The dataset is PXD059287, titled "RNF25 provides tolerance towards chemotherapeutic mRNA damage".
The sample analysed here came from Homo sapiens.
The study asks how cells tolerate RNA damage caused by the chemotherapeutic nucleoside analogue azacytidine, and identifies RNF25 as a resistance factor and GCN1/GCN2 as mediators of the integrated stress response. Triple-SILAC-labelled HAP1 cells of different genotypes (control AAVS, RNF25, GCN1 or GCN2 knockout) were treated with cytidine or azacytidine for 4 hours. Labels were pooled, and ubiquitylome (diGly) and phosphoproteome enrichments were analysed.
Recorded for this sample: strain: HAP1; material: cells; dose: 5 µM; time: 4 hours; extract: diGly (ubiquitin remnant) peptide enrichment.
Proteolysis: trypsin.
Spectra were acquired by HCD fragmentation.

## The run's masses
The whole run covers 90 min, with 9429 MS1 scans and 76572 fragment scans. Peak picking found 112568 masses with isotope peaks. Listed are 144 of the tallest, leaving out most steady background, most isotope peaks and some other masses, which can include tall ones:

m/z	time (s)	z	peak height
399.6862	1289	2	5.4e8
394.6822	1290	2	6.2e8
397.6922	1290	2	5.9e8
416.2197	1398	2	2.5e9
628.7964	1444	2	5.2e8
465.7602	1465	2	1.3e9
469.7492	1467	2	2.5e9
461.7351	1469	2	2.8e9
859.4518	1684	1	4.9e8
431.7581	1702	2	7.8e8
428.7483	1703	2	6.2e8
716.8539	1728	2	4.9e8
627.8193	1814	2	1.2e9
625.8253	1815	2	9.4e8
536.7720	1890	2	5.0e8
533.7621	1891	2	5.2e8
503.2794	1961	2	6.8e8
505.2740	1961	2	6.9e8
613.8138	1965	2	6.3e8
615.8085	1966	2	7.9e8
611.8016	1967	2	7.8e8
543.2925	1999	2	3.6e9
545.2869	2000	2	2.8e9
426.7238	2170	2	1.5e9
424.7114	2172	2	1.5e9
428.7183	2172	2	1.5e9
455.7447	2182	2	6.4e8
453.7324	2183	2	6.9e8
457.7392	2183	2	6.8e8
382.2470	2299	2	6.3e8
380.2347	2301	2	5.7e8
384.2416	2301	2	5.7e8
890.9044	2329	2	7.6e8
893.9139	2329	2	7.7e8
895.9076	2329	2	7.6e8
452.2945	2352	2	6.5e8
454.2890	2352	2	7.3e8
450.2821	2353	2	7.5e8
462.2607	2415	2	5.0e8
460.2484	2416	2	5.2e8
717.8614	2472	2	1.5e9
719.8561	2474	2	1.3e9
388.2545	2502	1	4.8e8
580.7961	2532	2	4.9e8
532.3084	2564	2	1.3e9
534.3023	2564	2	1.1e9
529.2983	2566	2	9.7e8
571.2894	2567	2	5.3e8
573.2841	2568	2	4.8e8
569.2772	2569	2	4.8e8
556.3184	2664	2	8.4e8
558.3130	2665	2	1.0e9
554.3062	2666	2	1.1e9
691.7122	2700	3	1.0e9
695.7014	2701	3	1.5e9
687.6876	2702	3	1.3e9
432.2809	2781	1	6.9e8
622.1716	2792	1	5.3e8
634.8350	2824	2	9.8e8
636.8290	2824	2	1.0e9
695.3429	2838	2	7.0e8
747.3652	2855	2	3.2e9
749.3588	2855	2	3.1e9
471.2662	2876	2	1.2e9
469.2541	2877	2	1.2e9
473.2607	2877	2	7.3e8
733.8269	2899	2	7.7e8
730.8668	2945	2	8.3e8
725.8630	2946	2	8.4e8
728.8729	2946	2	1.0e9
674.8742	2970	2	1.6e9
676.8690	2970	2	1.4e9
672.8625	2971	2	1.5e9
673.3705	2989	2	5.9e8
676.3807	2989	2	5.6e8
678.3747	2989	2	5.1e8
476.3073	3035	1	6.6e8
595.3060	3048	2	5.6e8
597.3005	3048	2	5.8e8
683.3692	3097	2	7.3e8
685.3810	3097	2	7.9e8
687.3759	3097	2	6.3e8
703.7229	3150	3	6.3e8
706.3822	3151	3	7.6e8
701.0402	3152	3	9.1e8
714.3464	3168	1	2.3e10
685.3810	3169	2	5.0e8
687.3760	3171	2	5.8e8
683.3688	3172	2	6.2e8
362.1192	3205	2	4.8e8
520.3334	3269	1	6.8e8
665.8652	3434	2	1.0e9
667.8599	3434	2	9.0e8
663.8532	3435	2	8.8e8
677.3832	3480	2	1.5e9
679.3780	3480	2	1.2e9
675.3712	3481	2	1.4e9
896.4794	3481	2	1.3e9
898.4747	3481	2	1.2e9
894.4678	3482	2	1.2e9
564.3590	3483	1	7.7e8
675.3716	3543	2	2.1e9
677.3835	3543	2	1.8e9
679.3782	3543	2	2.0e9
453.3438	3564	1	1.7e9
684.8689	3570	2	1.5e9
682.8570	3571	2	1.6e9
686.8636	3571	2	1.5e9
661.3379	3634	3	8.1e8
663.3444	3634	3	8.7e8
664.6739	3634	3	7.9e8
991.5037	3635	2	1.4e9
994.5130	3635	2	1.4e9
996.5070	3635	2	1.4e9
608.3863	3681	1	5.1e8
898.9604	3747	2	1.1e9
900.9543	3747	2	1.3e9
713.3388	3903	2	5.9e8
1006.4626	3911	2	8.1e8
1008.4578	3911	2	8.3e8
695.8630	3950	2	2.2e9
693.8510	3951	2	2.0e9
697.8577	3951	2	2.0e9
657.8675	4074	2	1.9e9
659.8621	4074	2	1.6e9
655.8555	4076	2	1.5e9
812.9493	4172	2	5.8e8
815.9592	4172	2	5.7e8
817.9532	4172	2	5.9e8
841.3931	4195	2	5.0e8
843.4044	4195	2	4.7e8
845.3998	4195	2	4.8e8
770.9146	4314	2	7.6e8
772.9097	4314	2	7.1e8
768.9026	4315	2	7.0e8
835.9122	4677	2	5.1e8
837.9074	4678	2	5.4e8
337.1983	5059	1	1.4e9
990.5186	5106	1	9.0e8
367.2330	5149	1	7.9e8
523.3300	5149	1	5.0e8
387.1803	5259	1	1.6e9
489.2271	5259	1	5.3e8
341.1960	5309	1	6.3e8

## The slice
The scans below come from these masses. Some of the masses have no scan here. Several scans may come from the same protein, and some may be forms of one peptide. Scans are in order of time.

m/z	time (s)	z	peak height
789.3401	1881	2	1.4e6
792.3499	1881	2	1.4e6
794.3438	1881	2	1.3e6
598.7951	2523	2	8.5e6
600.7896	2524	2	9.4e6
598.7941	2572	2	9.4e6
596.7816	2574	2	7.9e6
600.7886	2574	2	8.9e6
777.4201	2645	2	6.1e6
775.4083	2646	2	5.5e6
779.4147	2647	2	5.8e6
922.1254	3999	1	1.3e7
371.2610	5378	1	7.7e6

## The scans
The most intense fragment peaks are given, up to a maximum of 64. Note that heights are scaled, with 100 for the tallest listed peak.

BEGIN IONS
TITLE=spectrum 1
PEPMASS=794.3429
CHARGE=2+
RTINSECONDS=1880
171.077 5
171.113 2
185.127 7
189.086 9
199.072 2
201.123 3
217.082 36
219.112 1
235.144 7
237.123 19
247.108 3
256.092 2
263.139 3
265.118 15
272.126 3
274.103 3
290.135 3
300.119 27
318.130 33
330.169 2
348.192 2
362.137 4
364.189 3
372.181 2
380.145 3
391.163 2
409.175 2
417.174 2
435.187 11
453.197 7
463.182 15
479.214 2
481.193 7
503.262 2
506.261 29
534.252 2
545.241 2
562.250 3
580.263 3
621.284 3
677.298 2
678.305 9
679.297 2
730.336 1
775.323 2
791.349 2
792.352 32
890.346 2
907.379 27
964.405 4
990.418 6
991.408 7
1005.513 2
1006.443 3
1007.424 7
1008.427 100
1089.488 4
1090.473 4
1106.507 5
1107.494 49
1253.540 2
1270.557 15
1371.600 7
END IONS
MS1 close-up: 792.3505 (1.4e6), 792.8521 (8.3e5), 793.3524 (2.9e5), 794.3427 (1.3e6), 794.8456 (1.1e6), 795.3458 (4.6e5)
Ranking:
1. TDTYVTDNGDGTYR(+10.01) (99%)
Protein: Filamin-C (FLNC, Q14315)
Peak annotations: 185.127 is y1+, 348.192 is y2+, 506.261 is y4+, 621.284 is y5+, 678.305 is y6+, 792.352 is y7+, 907.379 is y8+, 1008.427 is y9+, 1107.494 is y10+, 1270.557 is y11+, 1371.600 is y12+, 217.082 is b2+, 318.130 is b3+, 481.193 is b4+, 580.263 is b5+, 775.323 is y7-NH3+, 890.346 is y8-NH3+, 990.418 is y9-H2O+, 991.408 is y9-NH3+, 1089.488 is y10-H2O+, 1090.473 is y10-NH3+, 545.241 is y10-H2O++, 1253.540 is y11-NH3+, 677.298 is y12-H2O++, 199.072 is b2-H2O+, 300.119 is b3-H2O+, 463.182 is b4-H2O+, 562.250 is b5-H2O+, 189.086 is a2+, 290.135 is a3+, 453.197 is a4+, 201.123 is internal-VT, 235.144 is internal-YV-CO, 237.123 is internal-TY-CO, 247.108 is internal-TY-H2O, 256.092 is internal-DGT-H2O, 263.139 is internal-YV, 265.118 is internal-TY, 274.103 is internal-DGT, 362.137 is internal-DTY-H2O, 364.189 is internal-TYV, 380.145 is internal-DTY, 479.214 is internal-DTYV

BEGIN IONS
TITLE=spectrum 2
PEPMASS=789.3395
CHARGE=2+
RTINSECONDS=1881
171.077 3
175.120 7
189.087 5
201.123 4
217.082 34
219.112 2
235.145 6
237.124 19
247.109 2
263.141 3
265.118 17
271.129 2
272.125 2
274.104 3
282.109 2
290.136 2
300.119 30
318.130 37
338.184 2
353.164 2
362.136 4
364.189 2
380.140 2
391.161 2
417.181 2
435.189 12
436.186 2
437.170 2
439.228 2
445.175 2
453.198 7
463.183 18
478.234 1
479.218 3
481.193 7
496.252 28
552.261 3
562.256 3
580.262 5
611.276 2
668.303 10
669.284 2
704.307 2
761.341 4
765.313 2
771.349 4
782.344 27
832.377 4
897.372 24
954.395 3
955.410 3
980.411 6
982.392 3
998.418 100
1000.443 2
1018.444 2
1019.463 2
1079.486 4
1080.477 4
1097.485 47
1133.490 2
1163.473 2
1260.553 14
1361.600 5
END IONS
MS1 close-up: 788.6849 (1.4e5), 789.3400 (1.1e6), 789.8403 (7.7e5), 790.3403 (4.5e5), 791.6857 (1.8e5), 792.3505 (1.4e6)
Relative to scan 1, the neutral mass is about 10.01 Da lighter. The peaks in common include scan 1's b2+, b3+, b4+ and b5+. Shifted by that mass: that scan's y1+ to 175.120, y2+ to 338.184, y4+ to 496.252, y5+ to 611.276, y6+ to 668.303.
Ranking:
1. TDTYVTDNGDGTYR (99%)
Protein: Filamin-C (FLNC, Q14315)
Peak annotations: 175.120 is y1+, 338.184 is y2+, 439.228 is y3+, 496.252 is y4+, 611.276 is y5+, 668.303 is y6+, 782.344 is y7+, 897.372 is y8+, 998.418 is y9+, 1097.485 is y10+, 1260.553 is y11+, 1361.600 is y12+, 217.082 is b2+, 318.130 is b3+, 481.193 is b4+, 580.262 is b5+, 765.313 is y7-NH3+, 980.411 is y9-H2O+, 1079.486 is y10-H2O+, 300.119 is b3-H2O+, 463.183 is b4-H2O+, 562.256 is b5-H2O+, 189.087 is a2+, 290.136 is a3+, 453.198 is a4+, 201.123 is internal-VT, 235.145 is internal-YV-CO, 237.124 is internal-TY-CO, 247.109 is internal-TY-H2O, 263.141 is internal-YV, 265.118 is internal-TY, 274.104 is internal-DGT, 364.189 is internal-TYV, 437.170 is internal-DGTY, 479.218 is internal-DTYV

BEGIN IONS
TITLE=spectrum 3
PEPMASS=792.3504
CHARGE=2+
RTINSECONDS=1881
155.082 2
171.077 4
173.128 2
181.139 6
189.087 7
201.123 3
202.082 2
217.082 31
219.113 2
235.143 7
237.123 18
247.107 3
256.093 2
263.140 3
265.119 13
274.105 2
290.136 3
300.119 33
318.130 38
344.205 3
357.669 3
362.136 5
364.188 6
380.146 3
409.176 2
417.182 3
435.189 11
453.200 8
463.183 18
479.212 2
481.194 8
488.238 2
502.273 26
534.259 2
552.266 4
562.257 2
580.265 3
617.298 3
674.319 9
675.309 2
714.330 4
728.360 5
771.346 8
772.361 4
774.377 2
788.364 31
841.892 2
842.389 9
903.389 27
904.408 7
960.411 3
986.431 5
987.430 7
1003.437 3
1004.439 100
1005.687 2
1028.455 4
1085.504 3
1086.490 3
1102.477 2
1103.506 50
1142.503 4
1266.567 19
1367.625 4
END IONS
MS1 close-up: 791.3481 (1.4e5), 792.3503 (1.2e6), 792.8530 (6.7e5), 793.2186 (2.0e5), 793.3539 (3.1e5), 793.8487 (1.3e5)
Compared with scan 2, this peptide measures about 6.02 Da heavier. Recurring here: scan 2's b2+, b3+, b4+ and b5+. Shifted by that mass: that scan's y1+ to 181.139, y2+ to 344.205, y4+ to 502.273, y5+ to 617.298, y6+ to 674.319.
Ranking:
1. TDTYVTDNGDGTYR(+6.02) (99%)
Protein: Filamin-C (FLNC, Q14315)
Peak annotations: 181.139 is y1+, 344.205 is y2+, 502.273 is y4+, 617.298 is y5+, 674.319 is y6+, 788.364 is y7+, 903.389 is y8+, 1004.439 is y9+, 1103.506 is y10+, 1266.567 is y11+, 1367.625 is y12+, 217.082 is b2+, 318.130 is b3+, 481.194 is b4+, 580.265 is b5+, 771.346 is y7-NH3+, 986.431 is y9-H2O+, 1085.504 is y10-H2O+, 1086.490 is y10-NH3+, 675.309 is y12-H2O++, 300.119 is b3-H2O+, 463.183 is b4-H2O+, 562.257 is b5-H2O+, 189.087 is a2+, 290.136 is a3+, 453.200 is a4+, 552.266 is a5+, 173.128 is internal-VT-CO, 201.123 is internal-VT, 235.143 is internal-YV-CO, 237.123 is internal-TY-CO, 247.107 is internal-TY-H2O, 256.093 is internal-DGT-H2O, 263.140 is internal-YV, 265.119 is internal-TY, 274.105 is internal-DGT, 362.136 is internal-DTY-H2O, 364.188 is internal-TYV, 380.146 is internal-DTY, 479.212 is internal-DTYV, 987.430 is y9-H2O+ isotope

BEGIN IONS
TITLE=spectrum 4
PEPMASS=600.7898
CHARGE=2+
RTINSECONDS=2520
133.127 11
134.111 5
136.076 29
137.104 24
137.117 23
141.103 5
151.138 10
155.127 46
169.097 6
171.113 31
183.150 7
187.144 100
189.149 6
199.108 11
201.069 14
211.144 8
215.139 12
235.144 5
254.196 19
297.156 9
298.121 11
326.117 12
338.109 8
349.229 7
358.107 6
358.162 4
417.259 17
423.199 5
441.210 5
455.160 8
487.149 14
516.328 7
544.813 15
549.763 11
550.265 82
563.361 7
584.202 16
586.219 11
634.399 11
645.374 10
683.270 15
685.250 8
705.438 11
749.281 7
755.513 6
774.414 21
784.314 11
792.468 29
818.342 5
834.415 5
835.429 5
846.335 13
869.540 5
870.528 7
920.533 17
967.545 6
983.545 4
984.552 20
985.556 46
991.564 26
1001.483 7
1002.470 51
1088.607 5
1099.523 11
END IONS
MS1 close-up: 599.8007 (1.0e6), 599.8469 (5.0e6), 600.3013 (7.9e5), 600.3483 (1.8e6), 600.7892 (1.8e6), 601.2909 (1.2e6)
Ranking:
1. TPC[+125.0477]EEVYVK[+8.0142] (90%)
Protein: Filamin-C (FLNC, Q14315)
Peak annotations: 155.127 is y1+, 254.196 is y2+, 417.259 is y3+, 516.328 is y4+, 645.374 is y5+, 774.414 is y6+, 1002.470 is y7+, 1099.523 is y8+, 550.265 is y8++, 199.108 is b2+, 685.250 is b5+, 784.314 is b6+, 137.117 is y1-H2O+, 171.113 is a2+, 358.162 is internal-EEV, 455.160 is internal-PC[+125.0477]E, 487.149 is internal-C[+125.0477]EE, 584.202 is internal-PC[+125.0477]EE, 586.219 is internal-C[+125.0477]EEV, 683.270 is internal-PC[+125.0477]EEV, 846.335 is internal-PC[+125.0477]EEVY, 136.076 is Y immonium

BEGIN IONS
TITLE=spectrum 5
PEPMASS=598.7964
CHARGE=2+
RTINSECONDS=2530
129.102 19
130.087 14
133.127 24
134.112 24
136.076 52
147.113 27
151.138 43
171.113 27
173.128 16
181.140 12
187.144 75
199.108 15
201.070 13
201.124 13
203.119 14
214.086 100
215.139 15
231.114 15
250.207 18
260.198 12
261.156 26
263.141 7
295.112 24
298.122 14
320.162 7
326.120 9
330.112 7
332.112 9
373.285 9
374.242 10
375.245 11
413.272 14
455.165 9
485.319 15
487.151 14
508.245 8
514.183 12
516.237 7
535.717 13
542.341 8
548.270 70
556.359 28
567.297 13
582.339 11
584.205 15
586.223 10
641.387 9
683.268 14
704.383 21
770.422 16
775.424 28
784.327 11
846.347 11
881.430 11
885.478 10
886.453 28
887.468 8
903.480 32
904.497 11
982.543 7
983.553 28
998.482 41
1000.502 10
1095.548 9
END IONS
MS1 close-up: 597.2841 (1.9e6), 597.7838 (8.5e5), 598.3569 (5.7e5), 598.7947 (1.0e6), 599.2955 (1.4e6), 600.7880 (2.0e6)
Compared with scan 4, this peptide measures about 3.99 Da lighter. The peaks in common include that scan's b2+ and b6+. Moved by the same mass: that scan's y1+ to 151.138, y2+ to 250.207, y3+ to 413.272, y5+ to 641.387, y6+ to 770.422.
Ranking:
1. TPC[+125.0477]EEVYVK[+4.0251] (90%)
Protein: Filamin-C (FLNC, Q14315)
Peak annotations: 151.138 is y1+, 250.207 is y2+, 413.272 is y3+, 641.387 is y5+, 770.422 is y6+, 998.482 is y7+, 1095.548 is y8+, 548.270 is y8++, 199.108 is b2+, 784.327 is b6+, 133.127 is y1-H2O+, 134.112 is y1-NH3+, 171.113 is a2+, 487.151 is internal-C[+125.0477]EE, 584.205 is internal-PC[+125.0477]EE, 586.223 is internal-C[+125.0477]EEV, 683.268 is internal-PC[+125.0477]EEV, 136.076 is Y immonium

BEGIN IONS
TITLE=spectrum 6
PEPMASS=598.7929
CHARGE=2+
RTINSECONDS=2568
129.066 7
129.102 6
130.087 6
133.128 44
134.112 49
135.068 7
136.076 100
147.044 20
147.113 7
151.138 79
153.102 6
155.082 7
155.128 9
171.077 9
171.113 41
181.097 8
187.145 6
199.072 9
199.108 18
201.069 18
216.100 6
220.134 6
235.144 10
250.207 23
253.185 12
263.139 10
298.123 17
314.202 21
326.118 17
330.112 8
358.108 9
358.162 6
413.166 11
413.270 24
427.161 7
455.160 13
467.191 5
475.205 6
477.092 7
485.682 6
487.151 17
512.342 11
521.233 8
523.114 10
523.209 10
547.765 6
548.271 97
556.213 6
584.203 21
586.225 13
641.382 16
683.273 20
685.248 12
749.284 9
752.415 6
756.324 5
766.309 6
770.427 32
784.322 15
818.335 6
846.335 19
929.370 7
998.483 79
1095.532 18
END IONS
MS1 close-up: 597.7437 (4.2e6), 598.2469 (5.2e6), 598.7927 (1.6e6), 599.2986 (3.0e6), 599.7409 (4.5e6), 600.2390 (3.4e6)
Same precursor as scan 5. Recurring here: scan 5's y1+, y2+, y3+, y5+, y6+, y7+, y8+ and y8++.
Ranking:
1. TPC[+125.0477]EEVYVK[+4.0251] (90%)
Protein: Filamin-C (FLNC, Q14315)
Peak annotations: 151.138 is y1+, 250.207 is y2+, 413.270 is y3+, 512.342 is y4+, 641.382 is y5+, 770.427 is y6+, 998.483 is y7+, 1095.532 is y8+, 548.271 is y8++, 199.108 is b2+, 427.161 is b3+, 556.213 is b4+, 685.248 is b5+, 784.322 is b6+, 133.128 is y1-H2O+, 134.112 is y1-NH3+, 752.415 is y6-H2O+, 181.097 is b2-H2O+, 766.309 is b6-H2O+, 929.370 is b7-H2O+, 171.113 is a2+, 756.324 is a6+, 235.144 is internal-VY-CO, 263.139 is internal-VY, 298.123 is internal-PC[+125.0477]-CO, 326.118 is internal-PC[+125.0477], 330.112 is internal-C[+125.0477]E-CO, 358.108 is internal-C[+125.0477]E, 358.162 is internal-EEV, 455.160 is internal-PC[+125.0477]E, 487.151 is internal-C[+125.0477]EE, 584.203 is internal-PC[+125.0477]EE, 683.273 is internal-PC[+125.0477]EEV, 846.335 is internal-PC[+125.0477]EEVY, 136.076 is Y immonium

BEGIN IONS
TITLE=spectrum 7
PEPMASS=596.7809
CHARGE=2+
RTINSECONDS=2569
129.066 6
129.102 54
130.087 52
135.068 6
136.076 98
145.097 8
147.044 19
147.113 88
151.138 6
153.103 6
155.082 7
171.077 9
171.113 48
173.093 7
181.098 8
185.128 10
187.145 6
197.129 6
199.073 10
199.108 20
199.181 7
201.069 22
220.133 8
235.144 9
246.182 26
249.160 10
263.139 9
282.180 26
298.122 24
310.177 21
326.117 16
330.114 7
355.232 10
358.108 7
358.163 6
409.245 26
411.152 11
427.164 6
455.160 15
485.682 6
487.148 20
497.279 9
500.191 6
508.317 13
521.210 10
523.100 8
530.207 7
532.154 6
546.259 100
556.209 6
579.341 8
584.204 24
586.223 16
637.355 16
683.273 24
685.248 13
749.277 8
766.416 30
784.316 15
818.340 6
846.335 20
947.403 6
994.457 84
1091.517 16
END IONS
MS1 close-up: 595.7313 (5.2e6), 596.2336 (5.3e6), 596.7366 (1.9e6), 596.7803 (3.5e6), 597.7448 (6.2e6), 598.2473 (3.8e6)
Compared with scan 6, the neutral mass is about 4.02 Da lighter. Recurring here: that scan's b2+, b3+, b4+, b5+ and b6+. Moved by the same mass: scan 6's y1+ to 147.113, y2+ to 246.182, y3+ to 409.245, y4+ to 508.317, y5+ to 637.355.
Ranking:
1. TPC[+125.0477]EEVYVK (90%)
Protein: Filamin-C (FLNC, Q14315)
Peak annotations: 147.113 is y1+, 246.182 is y2+, 409.245 is y3+, 508.317 is y4+, 637.355 is y5+, 994.457 is y7+, 1091.517 is y8+, 546.259 is y8++, 199.108 is b2+, 427.164 is b3+, 556.209 is b4+, 685.248 is b5+, 784.316 is b6+, 129.102 is y1-H2O+, 130.087 is y1-NH3+, 310.177 is y5-H2O++, 181.098 is b2-H2O+, 171.113 is a2+, 235.144 is internal-VY-CO, 263.139 is internal-VY, 298.122 is internal-PC[+125.0477]-CO, 326.117 is internal-PC[+125.0477], 330.114 is internal-C[+125.0477]E-CO, 358.108 is internal-C[+125.0477]E, 358.163 is internal-EEV, 455.160 is internal-PC[+125.0477]E, 487.148 is internal-C[+125.0477]EE, 584.204 is internal-PC[+125.0477]EE, 586.223 is internal-C[+125.0477]EEV, 683.273 is internal-PC[+125.0477]EEV, 846.335 is internal-PC[+125.0477]EEVY, 136.076 is Y immonium

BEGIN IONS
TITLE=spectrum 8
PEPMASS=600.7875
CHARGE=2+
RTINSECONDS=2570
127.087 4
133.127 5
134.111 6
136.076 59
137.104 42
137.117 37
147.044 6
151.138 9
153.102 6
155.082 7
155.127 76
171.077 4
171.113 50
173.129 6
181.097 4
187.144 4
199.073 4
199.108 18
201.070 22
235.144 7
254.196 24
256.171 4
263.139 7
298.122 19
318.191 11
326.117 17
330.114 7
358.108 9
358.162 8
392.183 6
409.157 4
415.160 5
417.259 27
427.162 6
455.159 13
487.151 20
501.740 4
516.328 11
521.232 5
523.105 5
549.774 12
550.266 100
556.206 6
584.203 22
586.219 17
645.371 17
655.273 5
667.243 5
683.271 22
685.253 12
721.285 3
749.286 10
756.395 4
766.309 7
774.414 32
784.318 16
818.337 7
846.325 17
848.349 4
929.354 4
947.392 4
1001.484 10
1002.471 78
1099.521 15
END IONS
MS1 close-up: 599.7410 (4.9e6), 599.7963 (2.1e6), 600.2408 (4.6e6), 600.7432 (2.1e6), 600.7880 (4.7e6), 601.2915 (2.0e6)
The same precursor as scan 4. Recurring here: scan 4's y2+, y3+, y4+, y5+, y6+, y7+, y8+ and y8++.
Ranking:
1. TPC[+125.0477]EEVYVK[+8.0142] (90%)
Protein: Filamin-C (FLNC, Q14315)
Peak annotations: 155.127 is y1+, 254.196 is y2+, 417.259 is y3+, 516.328 is y4+, 645.371 is y5+, 774.414 is y6+, 1002.471 is y7+, 501.740 is y7++, 1099.521 is y8+, 550.266 is y8++, 199.108 is b2+, 427.162 is b3+, 556.206 is b4+, 685.253 is b5+, 784.318 is b6+, 947.392 is b7+, 137.117 is y1-H2O+, 181.097 is b2-H2O+, 409.157 is b3-H2O+, 667.243 is b5-H2O+, 766.309 is b6-H2O+, 171.113 is a2+, 235.144 is internal-VY-CO, 263.139 is internal-VY, 298.122 is internal-PC[+125.0477]-CO, 326.117 is internal-PC[+125.0477], 330.114 is internal-C[+125.0477]E-CO, 358.108 is internal-C[+125.0477]E, 358.162 is internal-EEV, 392.183 is internal-EVY, 455.159 is internal-PC[+125.0477]E, 487.151 is internal-C[+125.0477]EE, 584.203 is internal-PC[+125.0477]EE, 586.219 is internal-C[+125.0477]EEV, 683.271 is internal-PC[+125.0477]EEV, 136.076 is Y immonium

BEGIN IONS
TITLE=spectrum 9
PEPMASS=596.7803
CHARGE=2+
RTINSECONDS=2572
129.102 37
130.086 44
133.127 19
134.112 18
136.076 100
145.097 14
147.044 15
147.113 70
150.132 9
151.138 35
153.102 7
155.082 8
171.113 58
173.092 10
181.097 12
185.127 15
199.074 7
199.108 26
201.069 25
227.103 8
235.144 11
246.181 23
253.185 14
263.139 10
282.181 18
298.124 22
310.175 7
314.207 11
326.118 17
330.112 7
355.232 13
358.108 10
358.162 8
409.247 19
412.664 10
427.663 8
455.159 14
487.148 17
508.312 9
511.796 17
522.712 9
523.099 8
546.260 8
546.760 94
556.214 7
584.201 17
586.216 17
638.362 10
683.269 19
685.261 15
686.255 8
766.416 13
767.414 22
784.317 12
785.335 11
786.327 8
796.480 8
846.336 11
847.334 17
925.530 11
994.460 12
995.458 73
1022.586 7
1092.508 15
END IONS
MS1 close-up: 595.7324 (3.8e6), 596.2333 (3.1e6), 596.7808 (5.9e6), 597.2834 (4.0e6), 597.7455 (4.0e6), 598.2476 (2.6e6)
Same precursor as scan 7 and at about the same time. The peaks in common include that scan's b5+, b6+, y1+, y2+, y3+, y4+, y7+ and y8++.
Ranking:
1. TPC[+125.0477]EEVYVK (90%)
Protein: Filamin-C (FLNC, Q14315)
Peak annotations: 147.113 is y1+, 246.181 is y2+, 409.247 is y3+, 508.312 is y4+, 994.460 is y7+, 546.260 is y8++, 199.108 is b2+, 556.214 is b4+, 685.261 is b5+, 784.317 is b6+, 129.102 is y1-H2O+, 130.086 is y1-NH3+, 310.175 is y5-H2O++, 181.097 is b2-H2O+, 171.113 is a2+, 358.162 is internal-EEV, 455.159 is internal-PC[+125.0477]E, 487.148 is internal-C[+125.0477]EE, 584.201 is internal-PC[+125.0477]EE, 586.216 is internal-C[+125.0477]EEV, 683.269 is internal-PC[+125.0477]EEV, 846.336 is internal-PC[+125.0477]EEVY, 136.076 is Y immonium

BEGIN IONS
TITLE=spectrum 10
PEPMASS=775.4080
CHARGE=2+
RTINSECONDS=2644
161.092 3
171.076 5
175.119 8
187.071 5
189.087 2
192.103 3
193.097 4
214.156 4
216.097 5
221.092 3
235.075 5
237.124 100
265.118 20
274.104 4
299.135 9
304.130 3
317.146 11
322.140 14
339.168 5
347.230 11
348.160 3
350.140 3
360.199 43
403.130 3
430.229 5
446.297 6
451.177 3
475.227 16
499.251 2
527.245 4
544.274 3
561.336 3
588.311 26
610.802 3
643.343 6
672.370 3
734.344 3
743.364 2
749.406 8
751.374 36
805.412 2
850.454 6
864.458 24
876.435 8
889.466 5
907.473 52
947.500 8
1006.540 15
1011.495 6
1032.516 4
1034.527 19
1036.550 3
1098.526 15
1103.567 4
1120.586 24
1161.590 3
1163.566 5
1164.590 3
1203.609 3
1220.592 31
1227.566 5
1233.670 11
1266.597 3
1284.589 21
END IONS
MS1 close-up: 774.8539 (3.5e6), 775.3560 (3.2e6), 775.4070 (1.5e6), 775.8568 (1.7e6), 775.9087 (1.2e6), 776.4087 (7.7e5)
Ranking:
1. TSQLNVGTSTDVSLK (99%)
Protein: Filamin-C (FLNC, Q14315)
Peak annotations: 347.230 is y3+, 446.297 is y4+, 749.406 is y7+, 850.454 is y8+, 907.473 is y9+, 1006.540 is y10+, 1120.586 is y11+, 1233.670 is y12+, 189.087 is b2+, 317.146 is b3+, 430.229 is b4+, 544.274 is b5+, 643.343 is b6+, 889.466 is y9-H2O+, 1103.567 is y11-NH3+, 672.370 is y13-H2O++, 171.076 is b2-H2O+, 299.135 is b3-H2O+, 527.245 is b5-NH3+, 161.092 is a2+
Likely co-fragmented peptide: TYGESM(+15.99)LYLDGQR (2+), giving 175.119 is y1+, 265.118 is b2+, 322.140 is b3+, 360.199 is y3+, 475.227 is y4+, 588.311 is y5+, 751.374 is y6+, 864.458 is y7+, 1011.495 is y8+, 1098.526 is y9+, 1227.566 is y10+, 1284.589 is y11+

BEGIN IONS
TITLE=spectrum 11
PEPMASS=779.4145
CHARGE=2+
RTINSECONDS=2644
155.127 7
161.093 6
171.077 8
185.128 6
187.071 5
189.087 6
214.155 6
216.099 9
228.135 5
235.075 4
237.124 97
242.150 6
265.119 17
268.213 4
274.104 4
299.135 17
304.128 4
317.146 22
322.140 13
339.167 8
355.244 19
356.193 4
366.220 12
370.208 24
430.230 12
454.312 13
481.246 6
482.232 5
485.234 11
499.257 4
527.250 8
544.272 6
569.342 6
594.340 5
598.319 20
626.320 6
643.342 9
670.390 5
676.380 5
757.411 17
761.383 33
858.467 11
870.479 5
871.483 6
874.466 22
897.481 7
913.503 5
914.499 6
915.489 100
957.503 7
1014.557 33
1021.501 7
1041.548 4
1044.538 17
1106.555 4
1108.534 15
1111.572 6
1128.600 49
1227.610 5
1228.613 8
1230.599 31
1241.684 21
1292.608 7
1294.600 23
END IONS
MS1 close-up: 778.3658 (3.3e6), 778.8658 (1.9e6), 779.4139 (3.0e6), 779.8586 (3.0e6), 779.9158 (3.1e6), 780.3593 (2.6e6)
Against scan 10, the neutral mass is about 8.01 Da heavier. The peaks in common include that scan's b2+, b3+, b4+, b5+ and b6+. Shifted by that mass: that scan's y3+ to 355.244, y4+ to 454.312, y8+ to 858.467, y9+ to 915.489, y10+ to 1014.557.
Ranking:
1. TSQLNVGTSTDVSLK(+8.01) (99%)
Protein: Filamin-C (FLNC, Q14315)
Peak annotations: 155.127 is y1+, 268.213 is y2+, 355.244 is y3+, 454.312 is y4+, 569.342 is y5+, 670.390 is y6+, 858.467 is y8+, 915.489 is y9+, 1014.557 is y10+, 1128.600 is y11+, 1241.684 is y12+, 189.087 is b2+, 317.146 is b3+, 430.230 is b4+, 544.272 is b5+, 643.342 is b6+, 370.208 is y7-H2O++, 897.481 is y9-H2O+, 1111.572 is y11-NH3+, 171.077 is b2-H2O+, 299.135 is b3-H2O+, 527.250 is b5-NH3+, 626.320 is b6-NH3+, 161.093 is a2+, 214.155 is internal-QL-CO, 216.099 is internal-SQ, 228.135 is internal-LN, 242.150 is internal-QL, 356.193 is internal-QLN

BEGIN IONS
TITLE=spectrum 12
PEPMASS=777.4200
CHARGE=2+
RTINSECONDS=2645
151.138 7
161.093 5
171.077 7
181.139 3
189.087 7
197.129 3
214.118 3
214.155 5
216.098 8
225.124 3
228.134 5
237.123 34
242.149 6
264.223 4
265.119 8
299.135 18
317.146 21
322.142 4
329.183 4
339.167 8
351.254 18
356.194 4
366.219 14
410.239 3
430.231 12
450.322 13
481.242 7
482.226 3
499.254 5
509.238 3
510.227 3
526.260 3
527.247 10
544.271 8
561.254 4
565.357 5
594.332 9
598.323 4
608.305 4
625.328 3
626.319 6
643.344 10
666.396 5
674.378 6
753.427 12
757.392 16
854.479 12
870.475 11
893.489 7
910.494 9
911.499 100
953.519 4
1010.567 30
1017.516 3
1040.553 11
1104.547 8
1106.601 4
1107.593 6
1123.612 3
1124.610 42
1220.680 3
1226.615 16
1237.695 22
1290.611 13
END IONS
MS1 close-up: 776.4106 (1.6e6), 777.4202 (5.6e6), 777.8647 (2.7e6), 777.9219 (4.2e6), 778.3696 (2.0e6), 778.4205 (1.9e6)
Against scan 10, the neutral mass is about 4.02 Da heavier. Shared peaks include that scan's b2+, b3+, b4+, b5+ and b6+. Shifted by that mass: that scan's y3+ to 351.254, y4+ to 450.322, y7+ to 753.427, y8+ to 854.479, y9+ to 911.499.
Ranking:
1. TSQLNVGTSTDVSLK(+4.03) (99%)
Protein: Filamin-C (FLNC, Q14315)
Peak annotations: 151.138 is y1+, 264.223 is y2+, 351.254 is y3+, 450.322 is y4+, 666.396 is y6+, 753.427 is y7+, 854.479 is y8+, 911.499 is y9+, 1010.567 is y10+, 1124.610 is y11+, 1237.695 is y12+, 189.087 is b2+, 317.146 is b3+, 430.231 is b4+, 544.271 is b5+, 643.344 is b6+, 1290.611 is b13+, 893.489 is y9-H2O+, 1106.601 is y11-H2O+, 1107.593 is y11-NH3+, 1220.680 is y12-NH3+, 674.378 is y13-H2O++, 171.077 is b2-H2O+, 299.135 is b3-H2O+, 526.260 is b5-H2O+, 527.247 is b5-NH3+, 625.328 is b6-H2O+, 626.319 is b6-NH3+, 161.093 is a2+, 214.118 is internal-NV, 214.155 is internal-QL-CO, 216.098 is internal-SQ, 228.134 is internal-LN, 242.149 is internal-QL, 329.183 is internal-SQL, 356.194 is internal-QLN

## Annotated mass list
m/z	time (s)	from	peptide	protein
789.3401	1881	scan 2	TDTYVTDNGDGTYR	FLNC
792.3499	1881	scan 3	TDTYVTDNGDGTYR(+6.02)	FLNC
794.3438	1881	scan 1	TDTYVTDNGDGTYR(+10.01)	FLNC
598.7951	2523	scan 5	TPC[+125.0477]EEVYVK[+4.0251]	FLNC
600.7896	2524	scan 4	TPC[+125.0477]EEVYVK[+8.0142]	FLNC
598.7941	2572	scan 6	TPC[+125.0477]EEVYVK[+4.0251]	FLNC
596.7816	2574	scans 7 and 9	TPC[+125.0477]EEVYVK	FLNC
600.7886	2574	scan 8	TPC[+125.0477]EEVYVK[+8.0142]	FLNC
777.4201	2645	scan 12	TSQLNVGTSTDVSLK(+4.03)	FLNC
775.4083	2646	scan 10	TSQLNVGTSTDVSLK	FLNC
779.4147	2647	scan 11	TSQLNVGTSTDVSLK(+8.01)	FLNC
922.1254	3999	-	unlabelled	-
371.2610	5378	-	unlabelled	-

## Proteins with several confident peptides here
- Scans 1, 2, 3, 4, 5, 6, 7, 8, 9, 10, 11 and 12: 3 peptides of Filamin-C (FLNC, Q14315). These scans cover residues 1300-1313, 1954-1968 and 2677-2685 of its 2725 residues.